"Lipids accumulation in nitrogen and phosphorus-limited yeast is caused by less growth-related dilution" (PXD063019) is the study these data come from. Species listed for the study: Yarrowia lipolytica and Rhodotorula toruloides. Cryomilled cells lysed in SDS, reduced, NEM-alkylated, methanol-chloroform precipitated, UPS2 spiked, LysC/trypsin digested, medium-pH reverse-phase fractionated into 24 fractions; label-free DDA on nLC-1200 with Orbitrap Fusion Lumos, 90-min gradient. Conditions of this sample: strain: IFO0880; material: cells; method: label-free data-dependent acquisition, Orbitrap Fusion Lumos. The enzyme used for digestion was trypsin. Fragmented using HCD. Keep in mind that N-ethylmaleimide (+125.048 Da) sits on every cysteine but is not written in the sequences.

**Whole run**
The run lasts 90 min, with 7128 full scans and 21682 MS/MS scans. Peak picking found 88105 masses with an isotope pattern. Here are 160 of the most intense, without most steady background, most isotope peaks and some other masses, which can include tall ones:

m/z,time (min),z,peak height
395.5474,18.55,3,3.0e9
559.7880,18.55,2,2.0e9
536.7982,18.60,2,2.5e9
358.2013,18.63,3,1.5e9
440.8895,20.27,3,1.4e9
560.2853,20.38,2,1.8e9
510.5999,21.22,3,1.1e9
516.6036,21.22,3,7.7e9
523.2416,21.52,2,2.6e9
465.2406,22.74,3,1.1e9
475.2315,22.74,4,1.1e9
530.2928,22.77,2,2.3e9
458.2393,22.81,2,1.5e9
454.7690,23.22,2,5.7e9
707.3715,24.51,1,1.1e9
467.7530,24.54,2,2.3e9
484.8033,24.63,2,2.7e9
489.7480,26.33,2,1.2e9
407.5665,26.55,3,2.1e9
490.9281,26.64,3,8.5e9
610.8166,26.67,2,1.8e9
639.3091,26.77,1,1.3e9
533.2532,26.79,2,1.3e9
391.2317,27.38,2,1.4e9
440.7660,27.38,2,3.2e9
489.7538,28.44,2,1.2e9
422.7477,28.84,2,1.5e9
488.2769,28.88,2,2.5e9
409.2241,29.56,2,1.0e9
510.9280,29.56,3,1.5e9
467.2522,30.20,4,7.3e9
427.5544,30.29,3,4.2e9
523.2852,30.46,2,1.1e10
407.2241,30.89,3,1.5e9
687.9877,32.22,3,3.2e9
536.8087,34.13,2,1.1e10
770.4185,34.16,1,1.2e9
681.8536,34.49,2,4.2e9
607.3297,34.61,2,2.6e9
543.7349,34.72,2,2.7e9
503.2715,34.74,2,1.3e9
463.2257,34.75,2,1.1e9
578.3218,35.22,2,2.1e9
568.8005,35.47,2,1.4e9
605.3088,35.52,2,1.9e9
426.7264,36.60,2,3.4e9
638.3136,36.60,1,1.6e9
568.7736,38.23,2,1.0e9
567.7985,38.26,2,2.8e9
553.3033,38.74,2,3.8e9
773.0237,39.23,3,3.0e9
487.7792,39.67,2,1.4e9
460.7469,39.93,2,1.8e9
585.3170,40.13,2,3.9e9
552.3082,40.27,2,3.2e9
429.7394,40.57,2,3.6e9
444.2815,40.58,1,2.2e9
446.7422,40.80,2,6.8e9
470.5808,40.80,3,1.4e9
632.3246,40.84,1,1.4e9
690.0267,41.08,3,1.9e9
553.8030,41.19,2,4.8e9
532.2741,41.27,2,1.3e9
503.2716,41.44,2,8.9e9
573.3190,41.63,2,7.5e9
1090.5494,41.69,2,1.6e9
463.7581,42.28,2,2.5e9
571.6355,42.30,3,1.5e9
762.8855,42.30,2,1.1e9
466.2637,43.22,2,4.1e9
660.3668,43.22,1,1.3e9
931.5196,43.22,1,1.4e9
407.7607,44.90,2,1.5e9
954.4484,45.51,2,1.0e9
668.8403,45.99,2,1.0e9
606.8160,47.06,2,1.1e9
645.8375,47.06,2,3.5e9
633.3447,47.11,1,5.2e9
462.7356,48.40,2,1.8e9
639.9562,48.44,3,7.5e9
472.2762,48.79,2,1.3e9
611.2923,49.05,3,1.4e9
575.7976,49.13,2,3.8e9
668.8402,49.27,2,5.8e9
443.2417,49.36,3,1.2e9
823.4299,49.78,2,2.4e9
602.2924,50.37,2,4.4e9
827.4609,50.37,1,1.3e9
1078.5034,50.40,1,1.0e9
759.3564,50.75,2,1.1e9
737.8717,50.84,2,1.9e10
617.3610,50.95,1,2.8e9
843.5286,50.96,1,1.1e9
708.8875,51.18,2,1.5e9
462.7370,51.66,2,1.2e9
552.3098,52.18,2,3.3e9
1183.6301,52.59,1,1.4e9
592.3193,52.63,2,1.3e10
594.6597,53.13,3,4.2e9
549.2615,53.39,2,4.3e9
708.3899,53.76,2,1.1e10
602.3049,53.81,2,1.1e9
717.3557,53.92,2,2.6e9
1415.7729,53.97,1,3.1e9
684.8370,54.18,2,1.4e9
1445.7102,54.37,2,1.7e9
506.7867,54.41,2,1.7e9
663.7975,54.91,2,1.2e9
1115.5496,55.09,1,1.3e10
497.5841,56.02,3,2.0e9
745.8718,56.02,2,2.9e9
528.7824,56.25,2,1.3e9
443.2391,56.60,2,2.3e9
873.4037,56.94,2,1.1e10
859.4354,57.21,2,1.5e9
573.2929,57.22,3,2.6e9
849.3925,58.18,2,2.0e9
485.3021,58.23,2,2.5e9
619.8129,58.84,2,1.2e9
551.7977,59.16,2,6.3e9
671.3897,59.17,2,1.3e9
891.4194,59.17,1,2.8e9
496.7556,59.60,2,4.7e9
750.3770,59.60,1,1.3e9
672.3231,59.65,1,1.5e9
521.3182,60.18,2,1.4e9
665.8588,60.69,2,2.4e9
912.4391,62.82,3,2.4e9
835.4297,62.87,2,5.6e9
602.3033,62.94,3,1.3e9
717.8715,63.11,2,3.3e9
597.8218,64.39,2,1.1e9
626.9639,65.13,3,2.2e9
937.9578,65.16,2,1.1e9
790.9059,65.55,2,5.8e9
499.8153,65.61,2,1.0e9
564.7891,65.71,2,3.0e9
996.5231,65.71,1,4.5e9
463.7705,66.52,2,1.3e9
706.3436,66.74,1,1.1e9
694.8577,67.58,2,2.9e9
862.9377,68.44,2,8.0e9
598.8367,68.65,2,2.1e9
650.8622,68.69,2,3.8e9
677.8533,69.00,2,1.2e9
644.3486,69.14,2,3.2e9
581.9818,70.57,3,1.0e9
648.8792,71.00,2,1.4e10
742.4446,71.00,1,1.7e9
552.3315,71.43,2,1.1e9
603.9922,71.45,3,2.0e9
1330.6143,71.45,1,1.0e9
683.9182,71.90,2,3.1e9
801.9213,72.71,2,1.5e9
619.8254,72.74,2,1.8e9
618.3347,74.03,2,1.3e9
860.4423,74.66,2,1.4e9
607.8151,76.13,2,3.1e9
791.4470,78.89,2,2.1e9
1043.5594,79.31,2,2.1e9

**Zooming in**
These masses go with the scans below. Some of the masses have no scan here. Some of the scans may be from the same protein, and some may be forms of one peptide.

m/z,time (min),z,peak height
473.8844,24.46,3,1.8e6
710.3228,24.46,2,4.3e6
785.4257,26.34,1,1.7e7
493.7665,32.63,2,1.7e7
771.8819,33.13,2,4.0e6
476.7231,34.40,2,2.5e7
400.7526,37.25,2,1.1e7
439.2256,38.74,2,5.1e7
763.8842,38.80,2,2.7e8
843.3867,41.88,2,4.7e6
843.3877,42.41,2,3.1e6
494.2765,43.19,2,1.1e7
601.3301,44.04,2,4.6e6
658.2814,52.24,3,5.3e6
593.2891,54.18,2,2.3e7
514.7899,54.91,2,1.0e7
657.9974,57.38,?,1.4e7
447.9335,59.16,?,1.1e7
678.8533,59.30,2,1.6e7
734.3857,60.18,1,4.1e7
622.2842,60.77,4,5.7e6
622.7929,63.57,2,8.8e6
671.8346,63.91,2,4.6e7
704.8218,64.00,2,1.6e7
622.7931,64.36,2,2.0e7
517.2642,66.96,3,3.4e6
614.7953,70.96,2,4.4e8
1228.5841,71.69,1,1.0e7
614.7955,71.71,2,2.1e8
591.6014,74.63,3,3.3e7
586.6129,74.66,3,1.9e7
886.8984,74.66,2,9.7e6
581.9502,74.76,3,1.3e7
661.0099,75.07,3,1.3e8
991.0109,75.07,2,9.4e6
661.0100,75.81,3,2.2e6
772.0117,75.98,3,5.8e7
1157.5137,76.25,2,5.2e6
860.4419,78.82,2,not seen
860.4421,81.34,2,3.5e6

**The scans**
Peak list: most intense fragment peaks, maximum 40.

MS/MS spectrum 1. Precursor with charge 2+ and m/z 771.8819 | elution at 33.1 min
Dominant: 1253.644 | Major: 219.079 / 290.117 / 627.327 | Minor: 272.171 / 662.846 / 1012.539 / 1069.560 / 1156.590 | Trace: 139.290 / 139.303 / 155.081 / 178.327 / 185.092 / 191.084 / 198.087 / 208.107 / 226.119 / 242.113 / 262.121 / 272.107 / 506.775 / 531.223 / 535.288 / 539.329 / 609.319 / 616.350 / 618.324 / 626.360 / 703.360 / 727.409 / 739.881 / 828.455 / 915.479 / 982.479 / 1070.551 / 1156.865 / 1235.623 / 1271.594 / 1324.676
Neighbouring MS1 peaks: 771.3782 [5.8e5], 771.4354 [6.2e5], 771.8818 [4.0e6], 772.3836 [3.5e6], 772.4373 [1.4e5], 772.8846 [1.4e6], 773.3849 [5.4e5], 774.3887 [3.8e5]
Peaks accounted for:
mz,ion
1253.644,y13
627.327,y13²⁺
219.079,b2
290.117,b3
662.846,y14²⁺
1012.539,y10
1069.560,y11
272.171,y2
1156.590,y12
539.329,y5
226.119,b3-CH4SO
727.409,y7
626.360,y6
1324.676,y14
155.081,b2-CH4SO
1235.623,y13-H2O
828.455,y8
191.084,a2
618.324,y13-H2O²⁺
1271.594,b14
531.223,b6
739.881,precursor-CH4SO²⁺
915.479,y9
506.775,y10²⁺
262.121,a3
272.107,b3-H2O
535.288,y11²⁺
185.092,PS internal
242.113,PSG internal
Interpretation: M[Oxidation]AAPSGPSTTSPAVPR (confidence 0.99)
Source protein: BY PROTMAP: gi|472584583|gb|EMS22169.1| integral membrane DUF1751 family protein [Rhodosporidium toruloides NP11] gi|647399311|emb|CDR43895.1| RHTO0S08e07624g1_1 [Rhodosporidium toruloides] (FGENESH: predicted gene_5.569, A0A0K3CE05)

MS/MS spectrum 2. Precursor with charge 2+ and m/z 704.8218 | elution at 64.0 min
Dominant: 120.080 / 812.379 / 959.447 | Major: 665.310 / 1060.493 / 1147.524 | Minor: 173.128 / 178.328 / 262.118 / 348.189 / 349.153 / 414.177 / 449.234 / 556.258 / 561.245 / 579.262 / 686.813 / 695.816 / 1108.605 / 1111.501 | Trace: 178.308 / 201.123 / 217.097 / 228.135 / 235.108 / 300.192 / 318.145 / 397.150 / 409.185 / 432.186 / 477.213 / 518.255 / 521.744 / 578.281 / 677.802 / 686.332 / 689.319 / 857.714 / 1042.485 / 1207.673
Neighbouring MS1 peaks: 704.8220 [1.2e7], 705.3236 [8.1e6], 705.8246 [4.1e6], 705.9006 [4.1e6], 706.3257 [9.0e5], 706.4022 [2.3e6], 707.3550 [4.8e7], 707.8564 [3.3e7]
Peaks accounted for:
mz,ion
812.379,y8
959.447,y9
120.080,imm(F)
665.310,y7
1060.493,y10
1147.524,y11
449.234,y5
262.118,b3
579.262,b6-H2O
348.189,y4
561.245,y6-NH3
695.816,precursor-H2O²⁺
349.153,b4
578.281,y6
432.186,b5-H2O
235.108,FS internal
1042.485,y10-H2O
217.097,FS-H2O internal
521.744,y10-H2O²⁺
Interpretation: GGFSTFFSETGSGK (confidence 0.99)
Source protein: Tubulin alpha chain (FGENESH: predicted gene_11.138, A0A0K3CRK8)

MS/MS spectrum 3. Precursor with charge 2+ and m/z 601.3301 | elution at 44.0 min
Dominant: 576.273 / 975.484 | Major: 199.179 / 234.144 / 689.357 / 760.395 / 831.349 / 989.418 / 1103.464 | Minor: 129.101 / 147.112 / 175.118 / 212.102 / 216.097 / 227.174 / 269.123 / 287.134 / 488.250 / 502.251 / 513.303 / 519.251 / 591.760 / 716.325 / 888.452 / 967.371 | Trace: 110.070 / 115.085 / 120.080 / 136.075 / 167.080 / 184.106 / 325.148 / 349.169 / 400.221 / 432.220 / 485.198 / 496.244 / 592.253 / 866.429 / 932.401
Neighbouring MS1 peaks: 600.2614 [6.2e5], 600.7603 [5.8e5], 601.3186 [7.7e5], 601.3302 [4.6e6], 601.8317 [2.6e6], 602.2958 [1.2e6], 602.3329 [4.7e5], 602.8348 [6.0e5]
Peaks accounted for:
mz,ion
975.484,y10
576.273,y6
760.395,y8
689.357,y7
199.179,a2
227.174,b2
888.452,y9
513.303,b5
287.134,SQA internal
216.097,SQ internal
175.118,y1
519.251,y5
269.123,SQA-H2O internal
488.250,y10²⁺
400.221,LSQA internal
432.220,y4
Interpretation: LLSQALGSAADR (confidence 0.99)
Source protein: BY PROTMAP: gi|472586791|gb|EMS24310.1| RNA polymerase II transcription factor b subunit 1 [Rhodosporidium toruloides NP11] (FGENESH: predicted gene_3.475, A0A0K3CB93)

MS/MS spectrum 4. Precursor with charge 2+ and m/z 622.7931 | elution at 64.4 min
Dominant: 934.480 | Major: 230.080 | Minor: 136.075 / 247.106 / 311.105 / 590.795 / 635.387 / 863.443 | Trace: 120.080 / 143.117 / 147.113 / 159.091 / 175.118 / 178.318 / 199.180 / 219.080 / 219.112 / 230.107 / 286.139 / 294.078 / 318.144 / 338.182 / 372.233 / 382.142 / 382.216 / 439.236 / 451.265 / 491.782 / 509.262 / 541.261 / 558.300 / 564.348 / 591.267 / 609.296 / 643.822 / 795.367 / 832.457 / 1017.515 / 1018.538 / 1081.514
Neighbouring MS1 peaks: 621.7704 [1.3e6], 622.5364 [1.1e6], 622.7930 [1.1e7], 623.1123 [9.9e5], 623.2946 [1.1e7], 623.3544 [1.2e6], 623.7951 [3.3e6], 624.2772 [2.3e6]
Peaks accounted for:
mz,ion
934.480,y7
863.443,y6
136.075,imm(Y)
590.795,precursor-CH4SO²⁺
311.105,b2
635.387,y5
247.106,b2-CH4SO
1081.514,y8
451.265,y3
564.348,y4
382.142,b3
1017.515,y8-CH4SO
541.261,y8²⁺
175.118,y1
338.182,y2
509.262,y8-CH4SO²⁺
318.144,b3-CH4SO
219.080,M[Oxidation]A internal
Interpretation: YM[Oxidation]ACALLYR (confidence 0.99)
Source protein: Tubulin alpha chain (FGENESH: predicted gene_11.138, A0A0K3CRK8)

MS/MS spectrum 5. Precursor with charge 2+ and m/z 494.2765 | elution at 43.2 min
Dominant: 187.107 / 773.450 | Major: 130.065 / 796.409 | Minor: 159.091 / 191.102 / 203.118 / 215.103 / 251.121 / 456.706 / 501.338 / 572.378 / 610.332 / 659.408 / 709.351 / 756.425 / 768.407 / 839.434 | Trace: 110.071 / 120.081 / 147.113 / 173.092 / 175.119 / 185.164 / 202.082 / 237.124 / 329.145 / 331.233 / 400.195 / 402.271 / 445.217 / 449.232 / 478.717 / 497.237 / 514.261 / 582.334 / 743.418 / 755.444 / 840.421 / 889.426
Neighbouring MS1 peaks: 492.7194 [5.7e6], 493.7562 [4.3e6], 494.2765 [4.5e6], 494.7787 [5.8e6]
Peaks accounted for:
mz,ion
187.107,a2
773.450,y8
659.408,y7
215.103,b2
572.378,y6
501.338,y5
756.425,y8-NH3
402.271,y4
147.113,y1
331.233,y3
755.444,y8-H2O
329.145,b3
202.082,NS internal
Interpretation: DVNSAVAAIK (confidence 0.99)
Source protein: Tubulin alpha chain (FGENESH: predicted gene_11.138, A0A0K3CRK8)

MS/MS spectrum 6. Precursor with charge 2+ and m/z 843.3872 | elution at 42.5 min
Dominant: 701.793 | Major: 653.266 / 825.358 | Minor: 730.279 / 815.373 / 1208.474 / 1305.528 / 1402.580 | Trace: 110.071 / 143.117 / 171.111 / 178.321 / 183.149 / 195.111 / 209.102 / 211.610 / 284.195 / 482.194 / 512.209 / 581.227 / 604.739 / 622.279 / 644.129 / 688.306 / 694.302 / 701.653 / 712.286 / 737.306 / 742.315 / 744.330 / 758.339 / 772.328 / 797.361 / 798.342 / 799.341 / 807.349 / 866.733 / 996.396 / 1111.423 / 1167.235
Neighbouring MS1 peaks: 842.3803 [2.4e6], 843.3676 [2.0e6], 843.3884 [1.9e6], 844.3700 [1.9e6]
Peaks accounted for:
mz,ion
701.793,y14²⁺
653.266,y13²⁺
1402.580,y14
1208.474,y12
1305.528,y13
604.739,y12²⁺
171.111,b2
996.396,y10
758.339,y15²⁺
143.117,a2
1111.423,y11
799.341,y16-NH3²⁺
195.111,PP internal
622.279,y6
284.195,b3
737.306,y7
Interpretation: AVLPPPDSGDDEGGMTK (confidence 0.99)
Source protein: Oxidoreductase (FGENESH: predicted gene_3.359, A0A0K3CBN1)

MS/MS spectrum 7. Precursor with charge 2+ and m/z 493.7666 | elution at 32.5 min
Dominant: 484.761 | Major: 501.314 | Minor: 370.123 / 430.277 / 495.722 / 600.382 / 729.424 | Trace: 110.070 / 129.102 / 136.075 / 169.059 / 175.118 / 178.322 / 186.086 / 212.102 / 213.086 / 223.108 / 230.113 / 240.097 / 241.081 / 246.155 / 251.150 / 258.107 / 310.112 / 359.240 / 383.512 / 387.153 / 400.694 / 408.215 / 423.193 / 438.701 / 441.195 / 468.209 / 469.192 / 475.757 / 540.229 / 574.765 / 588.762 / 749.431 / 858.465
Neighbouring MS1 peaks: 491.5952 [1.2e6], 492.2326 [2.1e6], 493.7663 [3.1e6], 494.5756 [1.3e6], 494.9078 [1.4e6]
Peaks accounted for:
mz,ion
484.761,precursor-H2O²⁺
501.314,y5
729.424,y7
430.277,y4
600.382,y6
370.123,b3-NH3
241.081,b2-NH3
359.240,y3
469.192,b4-NH3
175.118,y1
246.155,y2
240.097,b2-H2O
858.465,y8
258.107,b2
540.229,b5-NH3
230.113,a2
468.209,b4-H2O
387.153,b3
Interpretation: QEEVAALAR (confidence 0.99)
Source protein: BY PROTMAP: gi|342319468|gb|EGU11416.1| Anaphase promoting complex subunit 1 [Rhodotorula glutinis ATCC 204091] (FGENESH: predicted gene_13.71, A0A0K3CPK3)

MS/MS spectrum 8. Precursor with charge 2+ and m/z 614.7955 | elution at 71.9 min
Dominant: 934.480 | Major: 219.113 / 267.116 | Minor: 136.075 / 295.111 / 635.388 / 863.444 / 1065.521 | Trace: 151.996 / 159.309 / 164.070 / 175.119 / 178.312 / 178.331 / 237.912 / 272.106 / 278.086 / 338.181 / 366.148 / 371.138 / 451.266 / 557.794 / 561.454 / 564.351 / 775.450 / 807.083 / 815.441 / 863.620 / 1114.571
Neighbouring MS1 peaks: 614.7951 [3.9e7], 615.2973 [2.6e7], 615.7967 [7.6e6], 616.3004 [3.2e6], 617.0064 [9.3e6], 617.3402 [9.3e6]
Compared with scan 4, this peptide measures about 16.00 Da lighter. The peaks in common include that scan's y1, y2, y3, y4, y5, y6 and y7. Moved by the same mass: that scan's b2 to 295.111, b3 to 366.148, y8 to 1065.521.
Peaks accounted for:
mz,ion
934.480,y7
267.116,a2
863.444,y6
136.075,imm(Y)
295.111,b2
1065.521,y8
635.388,y5
564.351,y4
451.266,y3
366.148,b3
338.181,y2
175.119,y1
371.138,ACA internal
Interpretation: YMACALLYR (confidence 0.99)
Source protein: Tubulin alpha chain (FGENESH: predicted gene_11.138, A0A0K3CRK8)

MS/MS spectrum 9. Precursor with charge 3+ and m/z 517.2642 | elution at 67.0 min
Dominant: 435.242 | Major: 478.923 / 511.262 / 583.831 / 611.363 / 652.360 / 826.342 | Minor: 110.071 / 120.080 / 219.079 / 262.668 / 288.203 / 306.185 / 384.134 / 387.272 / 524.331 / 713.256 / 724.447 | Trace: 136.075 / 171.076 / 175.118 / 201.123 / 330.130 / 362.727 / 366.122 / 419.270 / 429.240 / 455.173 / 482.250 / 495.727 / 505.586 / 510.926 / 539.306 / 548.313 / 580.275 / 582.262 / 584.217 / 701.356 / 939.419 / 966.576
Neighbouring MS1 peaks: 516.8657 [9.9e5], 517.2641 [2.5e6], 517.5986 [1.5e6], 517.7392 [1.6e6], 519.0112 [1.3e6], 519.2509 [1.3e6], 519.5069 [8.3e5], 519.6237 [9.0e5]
Peaks accounted for:
mz,ion
435.242,y11³⁺
611.363,y5
583.831,y10²⁺
652.360,y11²⁺
826.342,b7
511.262,precursor-H2O³⁺
478.923,y12³⁺
713.256,b6
110.071,imm(H)
524.331,y4
387.272,y3
306.185,y5²⁺
384.134,b3
724.447,y6
262.668,y4²⁺
219.079,a2
288.203,y2
362.727,y6²⁺
419.270,y7²⁺
548.313,y9²⁺
175.118,y1
366.122,b3-H2O
584.217,b5
582.262,b10²⁺
939.419,b8
966.576,y8
330.130,AEE internal
455.173,b4
539.306,y9-H2O²⁺
201.123,LS internal
Interpretation: DMHAEELLSHVLR (confidence 0.99)
Source protein: Nuclear distribution protein PAC1 (PAC1, A0A511KGR0)

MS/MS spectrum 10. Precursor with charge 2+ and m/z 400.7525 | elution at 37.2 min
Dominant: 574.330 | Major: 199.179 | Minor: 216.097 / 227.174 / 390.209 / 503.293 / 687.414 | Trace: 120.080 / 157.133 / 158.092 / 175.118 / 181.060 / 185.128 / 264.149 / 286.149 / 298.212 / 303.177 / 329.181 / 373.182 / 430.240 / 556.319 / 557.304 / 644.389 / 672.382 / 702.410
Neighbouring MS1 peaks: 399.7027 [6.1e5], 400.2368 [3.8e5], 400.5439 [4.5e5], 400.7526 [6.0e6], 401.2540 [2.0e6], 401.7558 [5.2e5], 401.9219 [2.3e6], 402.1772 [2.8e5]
Peaks accounted for:
mz,ion
574.330,y5
199.179,a2
503.293,y4
227.174,b2
687.414,y6
390.209,y3
216.097,SQ internal
175.118,y1
298.212,b3
157.133,LA-CO internal
373.182,y3-NH3
329.181,LSQ internal
185.128,LA internal
557.304,y5-NH3
303.177,y2
286.149,y2-NH3
556.319,y5-H2O
158.092,y1-NH3
Interpretation: LLALSQR (confidence 0.40) or ILALSQR (confidence 0.40) or LLAISQR (confidence 0.10)
The I/L forms fit the peaks equally well.
Source protein: BY PROTMAP: gi|342319468|gb|EGU11416.1| Anaphase promoting complex subunit 1 [Rhodotorula glutinis ATCC 204091] (FGENESH: predicted gene_13.71, A0A0K3CPK3)

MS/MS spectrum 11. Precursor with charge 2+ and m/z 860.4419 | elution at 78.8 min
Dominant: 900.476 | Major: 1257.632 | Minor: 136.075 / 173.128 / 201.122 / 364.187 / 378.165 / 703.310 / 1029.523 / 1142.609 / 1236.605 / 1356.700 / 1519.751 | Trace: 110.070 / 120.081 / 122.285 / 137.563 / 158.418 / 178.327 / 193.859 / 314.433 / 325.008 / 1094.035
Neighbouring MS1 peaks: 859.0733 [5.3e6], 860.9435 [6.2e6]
Peaks accounted for:
mz,ion
900.476,y8
1257.632,y11
1029.523,y9
136.075,imm(Y)
1142.609,y10
364.187,b3
1356.700,y12
378.165,YVD internal
1519.751,y13
173.128,a2
201.122,b2
Interpretation: SIYVDLEPSVVDEVR (confidence 0.90)
Source protein: Tubulin alpha chain (FGENESH: predicted gene_11.138, A0A0K3CRK8)

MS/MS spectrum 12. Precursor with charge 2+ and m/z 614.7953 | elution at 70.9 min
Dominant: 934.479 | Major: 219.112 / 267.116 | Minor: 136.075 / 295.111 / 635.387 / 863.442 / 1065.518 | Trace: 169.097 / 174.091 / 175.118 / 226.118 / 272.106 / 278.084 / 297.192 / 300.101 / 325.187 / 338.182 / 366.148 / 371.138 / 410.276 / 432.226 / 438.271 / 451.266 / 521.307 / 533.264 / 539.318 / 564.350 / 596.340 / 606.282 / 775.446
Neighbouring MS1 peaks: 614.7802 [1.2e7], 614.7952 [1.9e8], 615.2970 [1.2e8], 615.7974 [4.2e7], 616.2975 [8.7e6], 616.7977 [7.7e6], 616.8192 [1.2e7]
Same precursor as scan 8. The peaks in common include scan 8's y1, y2, y3, y4, y5, y6, y7 and y8.
Peaks accounted for:
mz,ion
934.479,y7
267.116,a2
863.442,y6
136.075,imm(Y)
1065.518,y8
295.111,b2
635.387,y5
564.350,y4
451.266,y3
366.148,b3
338.182,y2
300.101,AC internal
175.118,y1
272.106,AC-CO internal
371.138,ACA internal
432.226,y6²⁺
606.282,precursor-NH3²⁺
533.264,y8²⁺
Interpretation: YMACALLYR (confidence 0.99)
Source protein: Tubulin alpha chain (FGENESH: predicted gene_11.138, A0A0K3CRK8)

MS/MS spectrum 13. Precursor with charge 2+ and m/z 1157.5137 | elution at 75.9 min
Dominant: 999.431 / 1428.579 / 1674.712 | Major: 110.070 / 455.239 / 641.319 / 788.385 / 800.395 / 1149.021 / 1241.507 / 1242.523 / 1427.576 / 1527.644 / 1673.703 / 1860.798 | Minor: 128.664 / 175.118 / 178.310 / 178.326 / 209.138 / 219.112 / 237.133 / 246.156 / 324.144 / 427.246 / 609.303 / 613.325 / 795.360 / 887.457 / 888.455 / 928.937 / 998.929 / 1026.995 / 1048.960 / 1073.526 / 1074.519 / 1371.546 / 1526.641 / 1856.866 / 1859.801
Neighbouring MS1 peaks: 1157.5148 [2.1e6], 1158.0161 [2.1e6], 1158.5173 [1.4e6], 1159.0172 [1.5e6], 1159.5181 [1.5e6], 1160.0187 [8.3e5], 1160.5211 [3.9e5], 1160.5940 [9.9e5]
Peaks accounted for:
mz,ion
1428.579,y13 M+1
455.239,b4
1427.576,y13
641.319,b5
788.385,b6
110.070,imm(H)
1241.507,y11
1673.703,y15
1526.641,y14
888.455,b7 M+1
887.457,b7
1859.801,y16
613.325,a5
427.246,a4
998.929,y17²⁺
609.303,y5
324.144,HW internal
795.360,y7
1073.526,b9
175.118,y1
246.156,y2
237.133,VH internal
209.138,VH-CO internal
219.112,b2
Interpretation: AFVHWFVGEGMEEGEFSEAR (confidence 0.99)
Source protein: Tubulin alpha chain (FGENESH: predicted gene_11.138, A0A0K3CRK8)

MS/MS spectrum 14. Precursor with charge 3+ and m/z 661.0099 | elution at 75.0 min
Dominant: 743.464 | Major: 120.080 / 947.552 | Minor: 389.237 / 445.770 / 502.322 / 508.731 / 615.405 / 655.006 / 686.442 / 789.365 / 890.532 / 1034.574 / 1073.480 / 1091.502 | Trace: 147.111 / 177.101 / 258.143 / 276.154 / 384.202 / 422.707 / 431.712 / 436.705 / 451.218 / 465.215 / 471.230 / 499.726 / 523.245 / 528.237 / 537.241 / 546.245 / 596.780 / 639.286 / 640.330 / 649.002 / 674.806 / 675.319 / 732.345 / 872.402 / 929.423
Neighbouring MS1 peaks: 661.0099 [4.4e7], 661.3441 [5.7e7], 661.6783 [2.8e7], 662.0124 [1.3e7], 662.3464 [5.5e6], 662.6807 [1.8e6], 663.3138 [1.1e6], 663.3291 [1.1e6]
Peaks accounted for:
mz,ion
743.464,y7
120.080,imm(F)
947.552,y9
890.532,y8
615.405,y5
389.237,y3
686.442,y6
502.322,y4
789.365,b8
1073.480,b12-H2O
1034.574,y10
508.731,b11-H2O²⁺
655.006,precursor-H2O³⁺
445.770,y8²⁺
537.241,b12-H2O²⁺
465.215,b10-H2O²⁺
436.705,b9-H2O²⁺
276.154,y2
384.202,b3
872.402,b9-H2O
258.143,y2-H2O
929.423,b10-H2O
639.286,b14-H2O²⁺
147.111,y1
732.345,b7
675.319,b6
674.806,b15-H2O²⁺
471.230,b4
546.245,b12²⁺
Interpretation: VFHSFGGGTGSGFGALLLEK (confidence 0.99)
Source protein: Tubulin alpha chain (FGENESH: predicted gene_11.138, A0A0K3CRK8)

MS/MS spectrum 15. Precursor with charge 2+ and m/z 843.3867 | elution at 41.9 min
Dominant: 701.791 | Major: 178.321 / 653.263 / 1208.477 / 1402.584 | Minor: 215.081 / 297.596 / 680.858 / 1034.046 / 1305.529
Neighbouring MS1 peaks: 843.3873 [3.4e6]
Same precursor as scan 6. The peaks in common include that scan's y12, y13, y13²⁺, y14 and y14²⁺.
Peaks accounted for:
mz,ion
701.791,y14²⁺
653.263,y13²⁺
1402.584,y14
1208.477,y12
1305.529,y13
Interpretation: AVLPPPDSGDDEGGMTK (confidence 0.60)
Source protein: Oxidoreductase (FGENESH: predicted gene_3.359, A0A0K3CBN1), if the peptide is right

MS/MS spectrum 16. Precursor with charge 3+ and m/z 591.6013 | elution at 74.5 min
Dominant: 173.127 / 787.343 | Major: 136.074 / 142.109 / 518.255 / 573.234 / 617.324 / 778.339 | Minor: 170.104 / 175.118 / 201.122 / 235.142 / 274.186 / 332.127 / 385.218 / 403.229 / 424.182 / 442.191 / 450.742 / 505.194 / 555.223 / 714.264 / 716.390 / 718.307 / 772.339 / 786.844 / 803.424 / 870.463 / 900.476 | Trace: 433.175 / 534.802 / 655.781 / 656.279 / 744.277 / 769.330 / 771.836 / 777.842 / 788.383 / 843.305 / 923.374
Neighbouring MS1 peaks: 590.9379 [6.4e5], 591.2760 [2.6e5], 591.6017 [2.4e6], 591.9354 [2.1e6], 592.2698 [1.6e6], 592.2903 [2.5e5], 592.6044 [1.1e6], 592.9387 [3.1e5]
Peaks accounted for:
mz,ion
173.127,a2
617.324,y5
518.255,y4
136.074,imm(Y)
274.186,y2
786.844,y13²⁺
201.122,b2
900.476,y8
716.390,y6
175.118,y1
403.229,y3
803.424,y7
450.742,y8²⁺
385.218,y3-H2O
777.842,y13-H2O²⁺
656.279,y11²⁺ M+1
655.781,y11²⁺
Interpretation: SIYVDLEPSVVDEVR with an iron(III) ion in place of three protons (+52.911 Da); the site is not settled (confidence 0.90)
Source protein: Tubulin alpha chain (FGENESH: predicted gene_11.138, A0A0K3CRK8)

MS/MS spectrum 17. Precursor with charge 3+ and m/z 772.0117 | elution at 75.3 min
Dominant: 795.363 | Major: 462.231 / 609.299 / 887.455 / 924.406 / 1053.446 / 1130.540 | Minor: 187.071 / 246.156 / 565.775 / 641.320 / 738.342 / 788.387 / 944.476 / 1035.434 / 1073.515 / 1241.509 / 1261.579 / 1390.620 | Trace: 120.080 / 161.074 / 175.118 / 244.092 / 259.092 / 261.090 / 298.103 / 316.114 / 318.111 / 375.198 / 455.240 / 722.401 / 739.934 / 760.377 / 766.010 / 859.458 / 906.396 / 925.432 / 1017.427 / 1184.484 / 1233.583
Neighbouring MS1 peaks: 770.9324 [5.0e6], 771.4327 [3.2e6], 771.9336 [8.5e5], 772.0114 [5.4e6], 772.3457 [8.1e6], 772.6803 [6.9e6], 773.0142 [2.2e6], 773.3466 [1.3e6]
The same neutral mass as scan 13, at another charge. The peaks in common include that scan's b6, b7, b9, y1, y2, y5, y7 and y11.
Peaks accounted for:
mz,ion
795.363,y7
924.406,y8
1130.540,b10
1053.446,y9
609.299,y5
887.455,b7
462.231,y4
788.387,b6
1073.515,b9
1261.579,b11
738.342,y6
565.775,b10²⁺
641.320,b5
944.476,b8
246.156,y2
1035.434,y9-H2O
1390.620,b12
187.071,GE internal
1241.509,y11
375.198,y3
120.080,imm(F)
906.396,y8-H2O
455.240,b4
259.092,EE internal
244.092,GEG internal
766.010,precursor-H2O³⁺
1184.484,y10
261.090,ME internal
175.118,y1
1233.583,a11
859.458,a7
298.103,EEG-H2O internal
316.114,EEG internal
318.111,EGM internal
Interpretation: AFVHWFVGEGMEEGEFSEAR (confidence 0.99)
Source protein: Tubulin alpha chain (FGENESH: predicted gene_11.138, A0A0K3CRK8)

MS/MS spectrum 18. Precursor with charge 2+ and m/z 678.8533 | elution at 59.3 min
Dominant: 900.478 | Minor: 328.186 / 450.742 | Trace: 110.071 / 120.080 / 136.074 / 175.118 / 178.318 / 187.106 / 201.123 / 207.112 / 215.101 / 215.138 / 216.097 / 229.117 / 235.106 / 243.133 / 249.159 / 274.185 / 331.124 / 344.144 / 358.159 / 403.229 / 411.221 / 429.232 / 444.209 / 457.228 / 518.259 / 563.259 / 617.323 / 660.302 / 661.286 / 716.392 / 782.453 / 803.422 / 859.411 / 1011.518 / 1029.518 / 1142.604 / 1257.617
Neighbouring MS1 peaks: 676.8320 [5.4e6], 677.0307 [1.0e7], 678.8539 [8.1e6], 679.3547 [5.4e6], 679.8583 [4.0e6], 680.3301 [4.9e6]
Against scan 11, this peptide measures about 363.18 Da lighter. Shared peaks include scan 11's y8, y9, y10 and y11.
Peaks accounted for:
mz,ion
900.478,y8
450.742,y8²⁺
328.186,b3
1029.518,y9
457.228,b4
617.323,y5
215.101,b2
243.133,LE internal
803.422,y7
358.159,DLE internal
229.117,DL internal
175.118,y1
429.232,a4
1142.604,y10
215.138,LE-CO internal
518.259,y4
201.123,DL-CO internal
716.392,y6
187.106,a2
274.185,y2
344.144,VDE internal
403.229,y3
1257.617,y11
Interpretation: VDLEPSVVDEVR (confidence 0.99)
Source protein: Tubulin alpha chain (FGENESH: predicted gene_11.138, A0A0K3CRK8)

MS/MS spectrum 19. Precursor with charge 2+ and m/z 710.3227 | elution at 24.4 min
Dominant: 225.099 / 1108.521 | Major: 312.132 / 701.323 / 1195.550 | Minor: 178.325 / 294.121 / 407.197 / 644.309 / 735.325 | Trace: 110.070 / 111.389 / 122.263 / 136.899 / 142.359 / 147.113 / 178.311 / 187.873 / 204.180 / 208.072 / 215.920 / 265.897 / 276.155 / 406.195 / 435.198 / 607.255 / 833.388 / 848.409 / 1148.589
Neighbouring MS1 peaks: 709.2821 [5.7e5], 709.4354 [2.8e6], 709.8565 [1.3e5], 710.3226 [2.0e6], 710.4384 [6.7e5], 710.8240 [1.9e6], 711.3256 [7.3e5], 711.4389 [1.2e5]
Peaks accounted for:
mz,ion
1108.521,y10
225.099,b2
1195.550,y11
701.323,precursor-H2O²⁺
312.132,b3
294.121,b3-H2O
407.197,b8²⁺
735.325,y7
276.155,y2
848.409,y8
607.255,y5
147.113,y1
110.070,imm(H)
Interpretation: SHSPYLGATDDEK (confidence 0.99)
Source protein: RGS domain-containing protein (FGENESH: predicted gene_10.241, A0A0K3CKQ8)

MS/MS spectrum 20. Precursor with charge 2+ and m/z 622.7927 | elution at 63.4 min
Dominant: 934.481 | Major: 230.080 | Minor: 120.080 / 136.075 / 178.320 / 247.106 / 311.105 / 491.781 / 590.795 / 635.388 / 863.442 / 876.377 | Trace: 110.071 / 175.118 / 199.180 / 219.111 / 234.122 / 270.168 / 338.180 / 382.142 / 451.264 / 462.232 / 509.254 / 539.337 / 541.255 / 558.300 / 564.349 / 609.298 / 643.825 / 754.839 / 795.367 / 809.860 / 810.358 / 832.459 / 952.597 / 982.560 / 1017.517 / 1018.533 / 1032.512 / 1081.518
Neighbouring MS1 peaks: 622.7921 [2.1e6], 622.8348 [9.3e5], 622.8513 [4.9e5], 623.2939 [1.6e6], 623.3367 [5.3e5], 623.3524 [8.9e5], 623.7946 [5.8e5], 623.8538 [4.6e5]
The same precursor as scan 4. The peaks in common include that scan's y2, y3, y4, y5, y6, y7, y8 and y8²⁺.
Peaks accounted for:
mz,ion
934.481,y7
136.075,imm(Y)
863.442,y6
590.795,precursor-CH4SO²⁺
311.105,b2
247.106,b2-CH4SO
635.388,y5
1081.518,y8
175.118,y1
564.349,y4
1017.517,y8-CH4SO
382.142,b3
451.264,y3
541.255,y8²⁺
338.180,y2
Interpretation: YM[Oxidation]ACALLYR (confidence 0.99)
Source protein: Tubulin alpha chain (FGENESH: predicted gene_11.138, A0A0K3CRK8)

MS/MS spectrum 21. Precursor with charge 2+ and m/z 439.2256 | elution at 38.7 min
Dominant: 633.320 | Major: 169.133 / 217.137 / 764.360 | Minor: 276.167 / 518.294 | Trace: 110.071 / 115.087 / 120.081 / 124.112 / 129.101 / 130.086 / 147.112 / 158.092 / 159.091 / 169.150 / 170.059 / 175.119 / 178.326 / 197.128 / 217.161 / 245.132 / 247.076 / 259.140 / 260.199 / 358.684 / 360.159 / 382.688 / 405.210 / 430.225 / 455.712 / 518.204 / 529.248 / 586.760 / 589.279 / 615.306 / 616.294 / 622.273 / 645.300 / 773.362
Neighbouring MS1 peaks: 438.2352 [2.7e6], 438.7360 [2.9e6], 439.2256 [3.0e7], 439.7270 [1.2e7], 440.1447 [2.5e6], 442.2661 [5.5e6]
Peaks accounted for:
mz,ion
633.320,y5
764.360,y6
217.137,a2
518.294,y4
276.167,y2
245.132,b2
405.210,y3
360.159,b3
175.119,y1
382.688,y6²⁺
259.140,y2-NH3
247.076,MD internal
615.306,y5-H2O
616.294,y5-NH3
158.092,y1-NH3
430.225,precursor-H2O²⁺
Interpretation: IMDLETR (confidence 0.99)
Source protein: Nuclear distribution protein PAC1 (PAC1, A0A511KGR0)

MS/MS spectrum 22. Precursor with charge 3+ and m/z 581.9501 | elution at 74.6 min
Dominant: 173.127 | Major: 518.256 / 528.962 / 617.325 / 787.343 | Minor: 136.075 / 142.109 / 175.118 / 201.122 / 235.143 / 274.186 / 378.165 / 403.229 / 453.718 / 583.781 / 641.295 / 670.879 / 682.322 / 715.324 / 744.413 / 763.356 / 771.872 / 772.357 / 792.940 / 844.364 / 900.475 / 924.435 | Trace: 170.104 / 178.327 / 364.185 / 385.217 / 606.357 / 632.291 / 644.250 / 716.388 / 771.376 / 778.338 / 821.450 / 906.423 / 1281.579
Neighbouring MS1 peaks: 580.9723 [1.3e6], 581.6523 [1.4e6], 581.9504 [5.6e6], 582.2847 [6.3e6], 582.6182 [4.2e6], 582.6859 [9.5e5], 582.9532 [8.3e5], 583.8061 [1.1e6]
Relative to scan 11, this peptide measures about 23.96 Da heavier. Recurring here: scan 11's b2, b3 and y8. Moved by the same mass: scan 11's y11 to 1281.579.
Peaks accounted for:
mz,ion
173.127,a2
617.325,y5
518.256,y4
136.075,imm(Y)
201.122,b2
772.357,y13²⁺
274.186,y2
175.118,y1
900.475,y8
641.295,y11²⁺
844.364,b7
403.229,y3
378.165,YVD internal
763.356,y13-H2O²⁺
682.322,y12-NH3²⁺
583.781,y10²⁺
716.388,y6
364.185,b3
1281.579,y11
632.291,y11-H2O²⁺
385.217,y3-H2O
Interpretation: SIYVDLEPSVVDEVR with an aluminium ion in place of three protons (+23.958 Da); the site is not settled (confidence 0.90)
Source protein: Tubulin alpha chain (FGENESH: predicted gene_11.138, A0A0K3CRK8)

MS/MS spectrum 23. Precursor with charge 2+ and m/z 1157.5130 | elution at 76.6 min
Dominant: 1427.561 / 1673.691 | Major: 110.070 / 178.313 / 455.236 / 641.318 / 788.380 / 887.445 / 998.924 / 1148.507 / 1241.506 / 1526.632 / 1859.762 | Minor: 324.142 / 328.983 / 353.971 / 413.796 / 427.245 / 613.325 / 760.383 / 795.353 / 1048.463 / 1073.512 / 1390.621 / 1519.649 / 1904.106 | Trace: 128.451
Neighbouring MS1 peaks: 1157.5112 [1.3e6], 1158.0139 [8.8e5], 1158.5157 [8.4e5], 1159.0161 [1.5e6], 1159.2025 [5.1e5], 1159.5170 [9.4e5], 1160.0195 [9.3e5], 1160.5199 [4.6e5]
Same precursor as scan 13. The peaks in common include that scan's b9, y7, y11, y13, y14, y15, y16 and y17²⁺.
Peaks accounted for:
mz,ion
1427.561,y13
1673.691,y15
1526.632,y14
998.924,y17²⁺
455.236,b4
1148.507,precursor-H2O²⁺
641.318,b5
788.380,b6
1241.506,y11
887.445,b7
110.070,imm(H)
1859.762,y16
1073.512,b9
427.245,a4
795.353,y7
1519.649,b13
1390.621,b12
1048.463,y18²⁺
760.383,a6
324.142,HW internal
Interpretation: AFVHWFVGEGMEEGEFSEAR (confidence 0.90)
Source protein: Tubulin alpha chain (FGENESH: predicted gene_11.138, A0A0K3CRK8)

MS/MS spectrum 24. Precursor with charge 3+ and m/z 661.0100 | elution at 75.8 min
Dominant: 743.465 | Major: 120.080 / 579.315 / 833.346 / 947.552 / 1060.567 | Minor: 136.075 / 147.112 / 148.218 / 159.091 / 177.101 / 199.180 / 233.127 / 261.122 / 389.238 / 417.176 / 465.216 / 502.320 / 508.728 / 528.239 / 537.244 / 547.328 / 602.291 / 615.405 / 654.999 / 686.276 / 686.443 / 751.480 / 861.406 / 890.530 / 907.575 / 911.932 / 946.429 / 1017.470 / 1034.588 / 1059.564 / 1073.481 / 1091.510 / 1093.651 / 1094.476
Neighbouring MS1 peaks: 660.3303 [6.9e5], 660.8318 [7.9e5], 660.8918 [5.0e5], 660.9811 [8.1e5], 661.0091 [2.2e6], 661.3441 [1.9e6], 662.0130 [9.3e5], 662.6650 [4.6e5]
Same precursor as scan 14. Shared peaks include scan 14's y3, y4, y5, y6, y7, y8, y9 and y10.
Peaks accounted for:
mz,ion
743.465,y7
120.080,imm(F)
947.552,y9
890.530,y8
686.443,y6
654.999,precursor-H2O³⁺
389.238,y3
147.112,y1
615.405,y5
1073.481,b12-H2O
465.216,b10-H2O²⁺
1034.588,y10
537.244,b12-H2O²⁺
502.320,y4
508.728,b11-H2O²⁺
Interpretation: VFHSFGGGTGSGFGALLLEK (confidence 0.90)
Source protein: Tubulin alpha chain (FGENESH: predicted gene_11.138, A0A0K3CRK8)

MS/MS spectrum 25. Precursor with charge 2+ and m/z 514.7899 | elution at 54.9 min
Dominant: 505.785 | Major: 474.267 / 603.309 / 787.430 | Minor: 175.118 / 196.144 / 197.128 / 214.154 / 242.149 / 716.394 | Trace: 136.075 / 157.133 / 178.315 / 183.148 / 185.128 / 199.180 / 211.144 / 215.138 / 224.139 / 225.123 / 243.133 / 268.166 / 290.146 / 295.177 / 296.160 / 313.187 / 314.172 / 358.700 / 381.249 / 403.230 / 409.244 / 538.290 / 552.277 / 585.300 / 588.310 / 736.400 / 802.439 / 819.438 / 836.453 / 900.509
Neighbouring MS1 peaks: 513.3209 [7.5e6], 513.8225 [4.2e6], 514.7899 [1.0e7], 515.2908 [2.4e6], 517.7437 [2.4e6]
Peaks accounted for:
mz,ion
505.785,precursor-H2O²⁺
787.430,y7
603.309,y5
474.267,y4
716.394,y6
214.154,a2
175.118,y1
242.149,b2
403.230,y3
224.139,b2-H2O
157.133,LA-CO internal
409.244,b4-NH3
313.187,b3
358.700,y6²⁺
296.160,b3-NH3
585.300,y5-H2O
185.128,LA internal
290.146,y2
900.509,y8
243.133,LE internal
295.177,b3-H2O
215.138,LE-CO internal
225.123,b2-NH3
314.172,ALE internal
538.290,b5-NH3
836.453,b8-H2O
Interpretation: QLALEALDR (confidence 0.99)
Source protein: BY PROTMAP: gi|472584583|gb|EMS22169.1| integral membrane DUF1751 family protein [Rhodosporidium toruloides NP11] gi|647399311|emb|CDR43895.1| RHTO0S08e07624g1_1 [Rhodosporidium toruloides] (FGENESH: predicted gene_5.569, A0A0K3CE05)

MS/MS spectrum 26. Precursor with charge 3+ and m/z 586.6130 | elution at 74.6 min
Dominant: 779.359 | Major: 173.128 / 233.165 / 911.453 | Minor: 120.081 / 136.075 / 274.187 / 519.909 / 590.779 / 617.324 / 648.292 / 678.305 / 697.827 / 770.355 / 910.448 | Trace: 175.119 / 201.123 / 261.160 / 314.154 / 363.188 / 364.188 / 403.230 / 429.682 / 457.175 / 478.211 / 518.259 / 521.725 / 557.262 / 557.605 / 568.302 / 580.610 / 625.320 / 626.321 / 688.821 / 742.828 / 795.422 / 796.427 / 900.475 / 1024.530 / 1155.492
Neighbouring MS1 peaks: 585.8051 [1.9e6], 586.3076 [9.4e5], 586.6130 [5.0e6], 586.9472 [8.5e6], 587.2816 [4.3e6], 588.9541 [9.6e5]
Relative to scan 11, the neutral mass is about 37.95 Da heavier. The peaks in common include scan 11's b2, b3 and y8.
Peaks accounted for:
mz,ion
779.359,y13²⁺
173.128,a2
697.827,y12²⁺
648.292,y11²⁺
274.187,y2
590.779,y10²⁺
770.355,y13-H2O²⁺
136.075,imm(Y)
519.909,y13³⁺
617.324,y5
201.123,b2
580.610,precursor-H2O³⁺
403.230,y3
175.119,y1
518.259,y4
900.475,y8
364.188,b3
557.605,y14³⁺
688.821,y12-H2O²⁺
Interpretation: SIYVDLEPSVVDEVR, carrying a calcium ion in place of two protons (+37.947 Da) at an undetermined site (confidence 0.90)
Source protein: Tubulin alpha chain (FGENESH: predicted gene_11.138, A0A0K3CRK8)

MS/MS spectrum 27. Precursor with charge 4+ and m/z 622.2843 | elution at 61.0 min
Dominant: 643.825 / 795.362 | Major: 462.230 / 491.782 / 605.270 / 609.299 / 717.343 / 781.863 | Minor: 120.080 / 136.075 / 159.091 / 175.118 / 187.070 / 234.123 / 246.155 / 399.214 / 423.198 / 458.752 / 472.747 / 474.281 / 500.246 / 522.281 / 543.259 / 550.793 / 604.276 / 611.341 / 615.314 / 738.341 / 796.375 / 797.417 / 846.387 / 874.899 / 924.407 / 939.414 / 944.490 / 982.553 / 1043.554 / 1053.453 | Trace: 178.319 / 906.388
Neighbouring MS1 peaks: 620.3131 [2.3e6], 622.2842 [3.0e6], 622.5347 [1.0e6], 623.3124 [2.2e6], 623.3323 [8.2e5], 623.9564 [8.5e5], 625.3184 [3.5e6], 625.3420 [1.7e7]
Relative to scan 17, the neutral mass is about 172.09 Da heavier. The peaks in common include scan 17's y1, y2, y4, y5, y6, y7, y8 and y9.
Peaks accounted for:
mz,ion
795.362,y7
643.825,b11²⁺
609.299,y5
717.343,b12²⁺
781.863,b13²⁺
462.230,y4
522.281,b8²⁺
611.341,b5
120.080,imm(F)
615.314,b10²⁺
738.341,y6
472.747,b7²⁺
246.155,y2
924.407,y8
939.414,b16²⁺
399.214,b6²⁺
846.387,b14²⁺
1043.554,b8
1053.453,y9
874.899,b15²⁺
159.091,imm(W)
187.070,GE internal
550.793,b9²⁺
474.281,b4
797.417,b6
175.118,y1
944.490,b7
906.388,y8-H2O
Interpretation: RAFVHWFVGEGM[Oxidation]EEGEFSEAR (confidence 0.99)
Source protein: Tubulin alpha chain (FGENESH: predicted gene_11.138, A0A0K3CRK8)

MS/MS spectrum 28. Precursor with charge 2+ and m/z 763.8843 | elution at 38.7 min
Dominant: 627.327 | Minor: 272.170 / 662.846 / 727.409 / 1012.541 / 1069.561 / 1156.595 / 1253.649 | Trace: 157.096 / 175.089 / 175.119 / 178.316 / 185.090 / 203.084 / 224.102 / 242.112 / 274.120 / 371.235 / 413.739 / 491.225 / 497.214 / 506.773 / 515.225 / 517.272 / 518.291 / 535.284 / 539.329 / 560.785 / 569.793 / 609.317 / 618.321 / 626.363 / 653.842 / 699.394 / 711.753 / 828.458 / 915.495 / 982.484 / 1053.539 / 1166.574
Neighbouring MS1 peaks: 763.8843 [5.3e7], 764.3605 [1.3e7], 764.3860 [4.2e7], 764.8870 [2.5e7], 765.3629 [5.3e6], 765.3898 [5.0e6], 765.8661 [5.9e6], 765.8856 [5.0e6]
Against scan 1, this peptide measures about 16.00 Da lighter. The peaks in common include scan 1's y10, y10²⁺, y11, y11²⁺, y12, y13, y13²⁺ and y14²⁺. Moved by the same mass: scan 1's b2 to 203.084, b3 to 274.120, b6 to 515.225.
Peaks accounted for:
mz,ion
627.327,y13²⁺
662.846,y14²⁺
1253.649,y13
1012.541,y10
1069.561,y11
272.170,y2
1156.595,y12
727.409,y7
274.120,b3
539.329,y5
626.363,y6
203.084,b2
828.458,y8
618.321,y13-H2O²⁺
915.495,y9
242.112,PSG internal
506.773,y10²⁺
175.089,a2
535.284,y11²⁺
185.090,PS internal
515.225,b6
224.102,PSG-H2O internal
371.235,y3
653.842,y14-H2O²⁺
497.214,b6-H2O
569.793,y12-H2O²⁺
175.119,y1
157.096,PS-CO internal
Interpretation: MAAPSGPSTTSPAVPR (confidence 0.99)
Source protein: BY PROTMAP: gi|472584583|gb|EMS22169.1| integral membrane DUF1751 family protein [Rhodosporidium toruloides NP11] gi|647399311|emb|CDR43895.1| RHTO0S08e07624g1_1 [Rhodosporidium toruloides] (FGENESH: predicted gene_5.569, A0A0K3CE05)

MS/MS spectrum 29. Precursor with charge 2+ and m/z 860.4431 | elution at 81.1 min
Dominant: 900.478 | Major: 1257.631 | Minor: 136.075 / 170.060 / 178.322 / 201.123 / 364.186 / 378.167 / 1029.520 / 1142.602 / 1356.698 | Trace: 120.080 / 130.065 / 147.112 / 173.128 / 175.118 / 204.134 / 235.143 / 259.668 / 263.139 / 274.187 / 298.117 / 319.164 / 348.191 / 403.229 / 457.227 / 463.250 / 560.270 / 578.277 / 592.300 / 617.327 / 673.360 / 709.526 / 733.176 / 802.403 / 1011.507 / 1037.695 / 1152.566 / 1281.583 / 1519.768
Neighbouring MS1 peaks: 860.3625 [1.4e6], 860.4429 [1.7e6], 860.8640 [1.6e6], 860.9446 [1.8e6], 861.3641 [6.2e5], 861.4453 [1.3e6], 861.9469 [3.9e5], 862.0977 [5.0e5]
The same precursor as scan 11, but 2 min later. Shared peaks include that scan's b2, b3, y8, y9, y10, y11, y12 and y13.
Peaks accounted for:
mz,ion
900.478,y8
1257.631,y11
1029.520,y9
364.186,b3
136.075,imm(Y)
1142.602,y10
1356.698,y12
378.167,YVD internal
201.123,b2
173.128,a2
578.277,b5
560.270,b5-H2O
235.143,YV-CO internal
403.229,y3
463.250,b4
263.139,YV internal
1519.768,y13
1011.507,y9-H2O
175.118,y1
274.187,y2
457.227,VDLE internal
802.403,b7-H2O
673.360,b6-H2O
617.327,y5
Interpretation: SIYVDLEPSVVDEVR (confidence 0.99)
Source protein: Tubulin alpha chain (FGENESH: predicted gene_11.138, A0A0K3CRK8)

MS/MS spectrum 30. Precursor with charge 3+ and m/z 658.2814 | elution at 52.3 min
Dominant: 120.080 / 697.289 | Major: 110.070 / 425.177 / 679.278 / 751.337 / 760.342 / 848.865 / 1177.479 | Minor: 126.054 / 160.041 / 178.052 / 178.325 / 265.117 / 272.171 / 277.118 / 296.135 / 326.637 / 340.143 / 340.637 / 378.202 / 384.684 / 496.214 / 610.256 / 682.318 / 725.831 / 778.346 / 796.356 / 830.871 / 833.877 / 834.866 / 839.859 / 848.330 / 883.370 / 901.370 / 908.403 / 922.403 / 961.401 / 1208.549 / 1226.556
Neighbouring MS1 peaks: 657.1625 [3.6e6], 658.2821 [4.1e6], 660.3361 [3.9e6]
Peaks accounted for:
mz,ion
120.080,imm(F)
697.289,b7
679.278,b7-H2O
1177.479,y9
110.070,imm(H)
425.177,b4
496.214,b5
778.346,b8-H2O
277.118,y2-H2O
839.859,b15²⁺
796.356,b8
725.831,b14²⁺
296.135,b3
610.256,b6
848.330,y6
961.401,y7
340.143,b7-H2O²⁺
682.318,b13²⁺
1208.549,b12-H2O
340.637,b7-NH3²⁺
1226.556,b12
Interpretation: ASHEANSVSELTHSCFE (confidence 0.99)
Source protein: Tubulin alpha chain (FGENESH: predicted gene_11.138, A0A0K3CRK8)

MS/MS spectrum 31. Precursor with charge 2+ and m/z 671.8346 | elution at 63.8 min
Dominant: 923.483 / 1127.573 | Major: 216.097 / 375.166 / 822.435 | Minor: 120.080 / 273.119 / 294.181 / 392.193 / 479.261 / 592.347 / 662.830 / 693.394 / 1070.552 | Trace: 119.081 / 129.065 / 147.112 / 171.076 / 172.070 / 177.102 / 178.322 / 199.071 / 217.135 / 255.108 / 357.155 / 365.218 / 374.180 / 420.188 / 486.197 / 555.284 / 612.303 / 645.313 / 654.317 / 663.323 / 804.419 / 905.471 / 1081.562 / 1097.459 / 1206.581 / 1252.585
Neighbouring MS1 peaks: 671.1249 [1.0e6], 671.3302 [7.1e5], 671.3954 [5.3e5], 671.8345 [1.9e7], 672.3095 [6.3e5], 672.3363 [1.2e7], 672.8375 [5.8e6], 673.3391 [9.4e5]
Peaks accounted for:
mz,ion
923.483,y8
1127.573,y10
216.097,b2
822.435,y7
273.119,b3
1070.552,y9
693.394,y6
662.830,precursor-H2O²⁺
479.261,y4
294.181,y2
120.080,imm(F)
392.193,a4
592.347,y5
147.112,y1
255.108,b3-H2O
199.071,b2-NH3
905.471,y8-H2O
555.284,y10-H2O²⁺
365.218,y3
663.323,precursor-NH3²⁺
420.188,b4
612.303,y11-H2O²⁺
172.070,NG internal
804.419,y7-H2O
Interpretation: TNGFTETLNAFK (confidence 0.99)
Source protein: a variant or close relative of Nuclear distribution protein PAC1 (PAC1, A0A511KGR0)

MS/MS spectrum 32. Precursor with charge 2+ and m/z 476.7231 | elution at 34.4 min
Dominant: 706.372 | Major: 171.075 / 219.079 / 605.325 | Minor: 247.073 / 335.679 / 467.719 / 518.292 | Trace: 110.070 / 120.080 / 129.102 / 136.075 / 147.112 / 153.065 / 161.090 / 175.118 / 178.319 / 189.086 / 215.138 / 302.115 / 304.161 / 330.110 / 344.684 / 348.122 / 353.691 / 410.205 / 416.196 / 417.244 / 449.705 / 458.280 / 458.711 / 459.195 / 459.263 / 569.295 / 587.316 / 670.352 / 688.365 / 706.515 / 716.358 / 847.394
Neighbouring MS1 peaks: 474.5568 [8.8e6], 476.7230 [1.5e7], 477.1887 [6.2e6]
Peaks accounted for:
mz,ion
706.372,y6
219.079,a2
605.325,y5
171.075,TS-H2O internal
467.719,precursor-H2O²⁺
518.292,y4
247.073,b2
175.118,y1
417.244,y3
688.365,y6-H2O
348.122,b3
330.110,b3-H2O
410.205,y7-H2O²⁺
304.161,y2
161.090,TS-CO internal
344.684,y6-H2O²⁺
353.691,y6²⁺
587.316,y5-H2O
189.086,TS internal
215.138,TL internal
Interpretation: DMTSTLER (confidence 0.99)
Source protein: BY PROTMAP: gi|472586791|gb|EMS24310.1| RNA polymerase II transcription factor b subunit 1 [Rhodosporidium toruloides NP11] (FGENESH: predicted gene_3.475, A0A0K3CB93)

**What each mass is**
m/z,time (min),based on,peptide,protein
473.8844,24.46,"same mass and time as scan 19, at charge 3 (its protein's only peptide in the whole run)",SHSPYLGATDDEK,RGS domain-containing protein (A0A0K3CKQ8) (rests on one peptide)
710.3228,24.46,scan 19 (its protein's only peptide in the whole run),SHSPYLGATDDEK,RGS domain-containing protein (A0A0K3CKQ8) (rests on one peptide)
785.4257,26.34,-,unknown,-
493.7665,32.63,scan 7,QEEVAALAR,BY PROTMAP: gi|342319468|gb|EGU11416.1| Anaphase promoting complex subunit 1 [Rhodotorula glutinis ATCC 204091] (A0A0K3CPK3)
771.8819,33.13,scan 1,M[Oxidation]AAPSGPSTTSPAVPR,BY PROTMAP: gi|472584583|gb|EMS22169.1| integral membrane DUF1751 family protein [Rhodosporidium toruloides NP11] gi|647399311|emb|CDR43895.1| RHTO0S08e07624g1_1 [Rhodosporidium toruloides] (A0A0K3CE05)
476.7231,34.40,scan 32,DMTSTLER,BY PROTMAP: gi|472586791|gb|EMS24310.1| RNA polymerase II transcription factor b subunit 1 [Rhodosporidium toruloides NP11] (A0A0K3CB93)
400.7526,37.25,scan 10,LLALSQR (I or L uncertain),BY PROTMAP: gi|342319468|gb|EGU11416.1| Anaphase promoting complex subunit 1 [Rhodotorula glutinis ATCC 204091] (A0A0K3CPK3)
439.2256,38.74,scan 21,IMDLETR,PAC1
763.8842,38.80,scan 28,MAAPSGPSTTSPAVPR,BY PROTMAP: gi|472584583|gb|EMS22169.1| integral membrane DUF1751 family protein [Rhodosporidium toruloides NP11] gi|647399311|emb|CDR43895.1| RHTO0S08e07624g1_1 [Rhodosporidium toruloides] (A0A0K3CE05)
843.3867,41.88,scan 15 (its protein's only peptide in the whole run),AVLPPPDSGDDEGGMTK (uncertain),"Oxidoreductase (A0A0K3CBN1), if the peptide is right (rests on one peptide)"
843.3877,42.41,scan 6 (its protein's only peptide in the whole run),AVLPPPDSGDDEGGMTK,Oxidoreductase (A0A0K3CBN1) (rests on one peptide)
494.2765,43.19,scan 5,DVNSAVAAIK,Tubulin alpha chain (A0A0K3CRK8)
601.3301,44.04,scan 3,LLSQALGSAADR,BY PROTMAP: gi|472586791|gb|EMS24310.1| RNA polymerase II transcription factor b subunit 1 [Rhodosporidium toruloides NP11] (A0A0K3CB93)
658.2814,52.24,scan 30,ASHEANSVSELTHSCFE,Tubulin alpha chain (A0A0K3CRK8)
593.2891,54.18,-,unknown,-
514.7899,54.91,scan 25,QLALEALDR,BY PROTMAP: gi|472584583|gb|EMS22169.1| integral membrane DUF1751 family protein [Rhodosporidium toruloides NP11] gi|647399311|emb|CDR43895.1| RHTO0S08e07624g1_1 [Rhodosporidium toruloides] (A0A0K3CE05)
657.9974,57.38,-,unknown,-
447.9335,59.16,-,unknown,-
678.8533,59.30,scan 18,VDLEPSVVDEVR,Tubulin alpha chain (A0A0K3CRK8)
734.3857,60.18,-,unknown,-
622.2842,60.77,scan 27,RAFVHWFVGEGM[Oxidation]EEGEFSEAR,Tubulin alpha chain (A0A0K3CRK8)
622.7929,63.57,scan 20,YM[Oxidation]ACALLYR,Tubulin alpha chain (A0A0K3CRK8)
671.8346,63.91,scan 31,TNGFTETLNAFK,a variant or close relative of PAC1
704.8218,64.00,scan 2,GGFSTFFSETGSGK,Tubulin alpha chain (A0A0K3CRK8)
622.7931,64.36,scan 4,YM[Oxidation]ACALLYR,Tubulin alpha chain (A0A0K3CRK8)
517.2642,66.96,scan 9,DMHAEELLSHVLR,PAC1
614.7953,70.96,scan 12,YMACALLYR,Tubulin alpha chain (A0A0K3CRK8)
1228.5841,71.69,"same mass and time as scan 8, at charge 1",YMACALLYR,Tubulin alpha chain (A0A0K3CRK8)
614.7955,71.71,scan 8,YMACALLYR,Tubulin alpha chain (A0A0K3CRK8)
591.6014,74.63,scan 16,"SIYVDLEPSVVDEVR, carrying an iron(III) ion in place of three protons (+52.911 Da) at an undetermined site",Tubulin alpha chain (A0A0K3CRK8)
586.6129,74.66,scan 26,SIYVDLEPSVVDEVR with a calcium ion in place of two protons (+37.947 Da); the site is not settled,Tubulin alpha chain (A0A0K3CRK8)
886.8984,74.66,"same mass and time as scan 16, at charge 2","SIYVDLEPSVVDEVR and an iron(III) ion in place of three protons (+52.911 Da), position not fixed by the fragments",Tubulin alpha chain (A0A0K3CRK8)
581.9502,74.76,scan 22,"SIYVDLEPSVVDEVR and an aluminium ion in place of three protons (+23.958 Da), position not fixed by the fragments",Tubulin alpha chain (A0A0K3CRK8)
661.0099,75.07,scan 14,VFHSFGGGTGSGFGALLLEK,Tubulin alpha chain (A0A0K3CRK8)
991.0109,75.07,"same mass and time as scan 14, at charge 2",VFHSFGGGTGSGFGALLLEK,Tubulin alpha chain (A0A0K3CRK8)
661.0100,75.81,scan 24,VFHSFGGGTGSGFGALLLEK,Tubulin alpha chain (A0A0K3CRK8)
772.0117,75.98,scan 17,AFVHWFVGEGMEEGEFSEAR,Tubulin alpha chain (A0A0K3CRK8)
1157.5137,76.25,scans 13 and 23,AFVHWFVGEGMEEGEFSEAR,Tubulin alpha chain (A0A0K3CRK8)
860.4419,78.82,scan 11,SIYVDLEPSVVDEVR,Tubulin alpha chain (A0A0K3CRK8)
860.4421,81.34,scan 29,SIYVDLEPSVVDEVR,Tubulin alpha chain (A0A0K3CRK8)

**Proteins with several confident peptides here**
- Scans 1, 25 and 28: 2 peptides of BY PROTMAP: gi|472584583|gb|EMS22169.1| integral membrane DUF1751 family protein [Rhodosporidium toruloides NP11] gi|647399311|emb|CDR43895.1| RHTO0S08e07624g1_1 [Rhodosporidium toruloides] (FGENESH: predicted gene_5.569, A0A0K3CE05). These scans cover residues 301-309 and 311-326 of its 365 residues.
- Scans 2, 4, 5, 8, 11, 12, 13, 14, 16, 17, 18, 20, 22, 23, 24, 26, 27, 29 and 30: 9 peptides of Tubulin alpha chain (FGENESH: predicted gene_11.138, A0A0K3CRK8). These scans cover residues 48-61, 66-80, 138-157, 282-298, 313-321, 328-337 and 403-423 of its 448 residues.
- Scans 3 and 32: 2 peptides of BY PROTMAP: gi|472586791|gb|EMS24310.1| RNA polymerase II transcription factor b subunit 1 [Rhodosporidium toruloides NP11] (FGENESH: predicted gene_3.475, A0A0K3CB93). These scans cover residues 378-389 and 488-495 of its 633 residues.
- Scans 7 and 10: 2 peptides of BY PROTMAP: gi|342319468|gb|EGU11416.1| Anaphase promoting complex subunit 1 [Rhodotorula glutinis ATCC 204091] (FGENESH: predicted gene_13.71, A0A0K3CPK3). These scans cover residues 57-65 and 1193-1199 of its 2117 residues.
- Scans 9, 21 and 31: 3 peptides of Nuclear distribution protein PAC1 (PAC1, A0A511KGR0) or of its close relatives.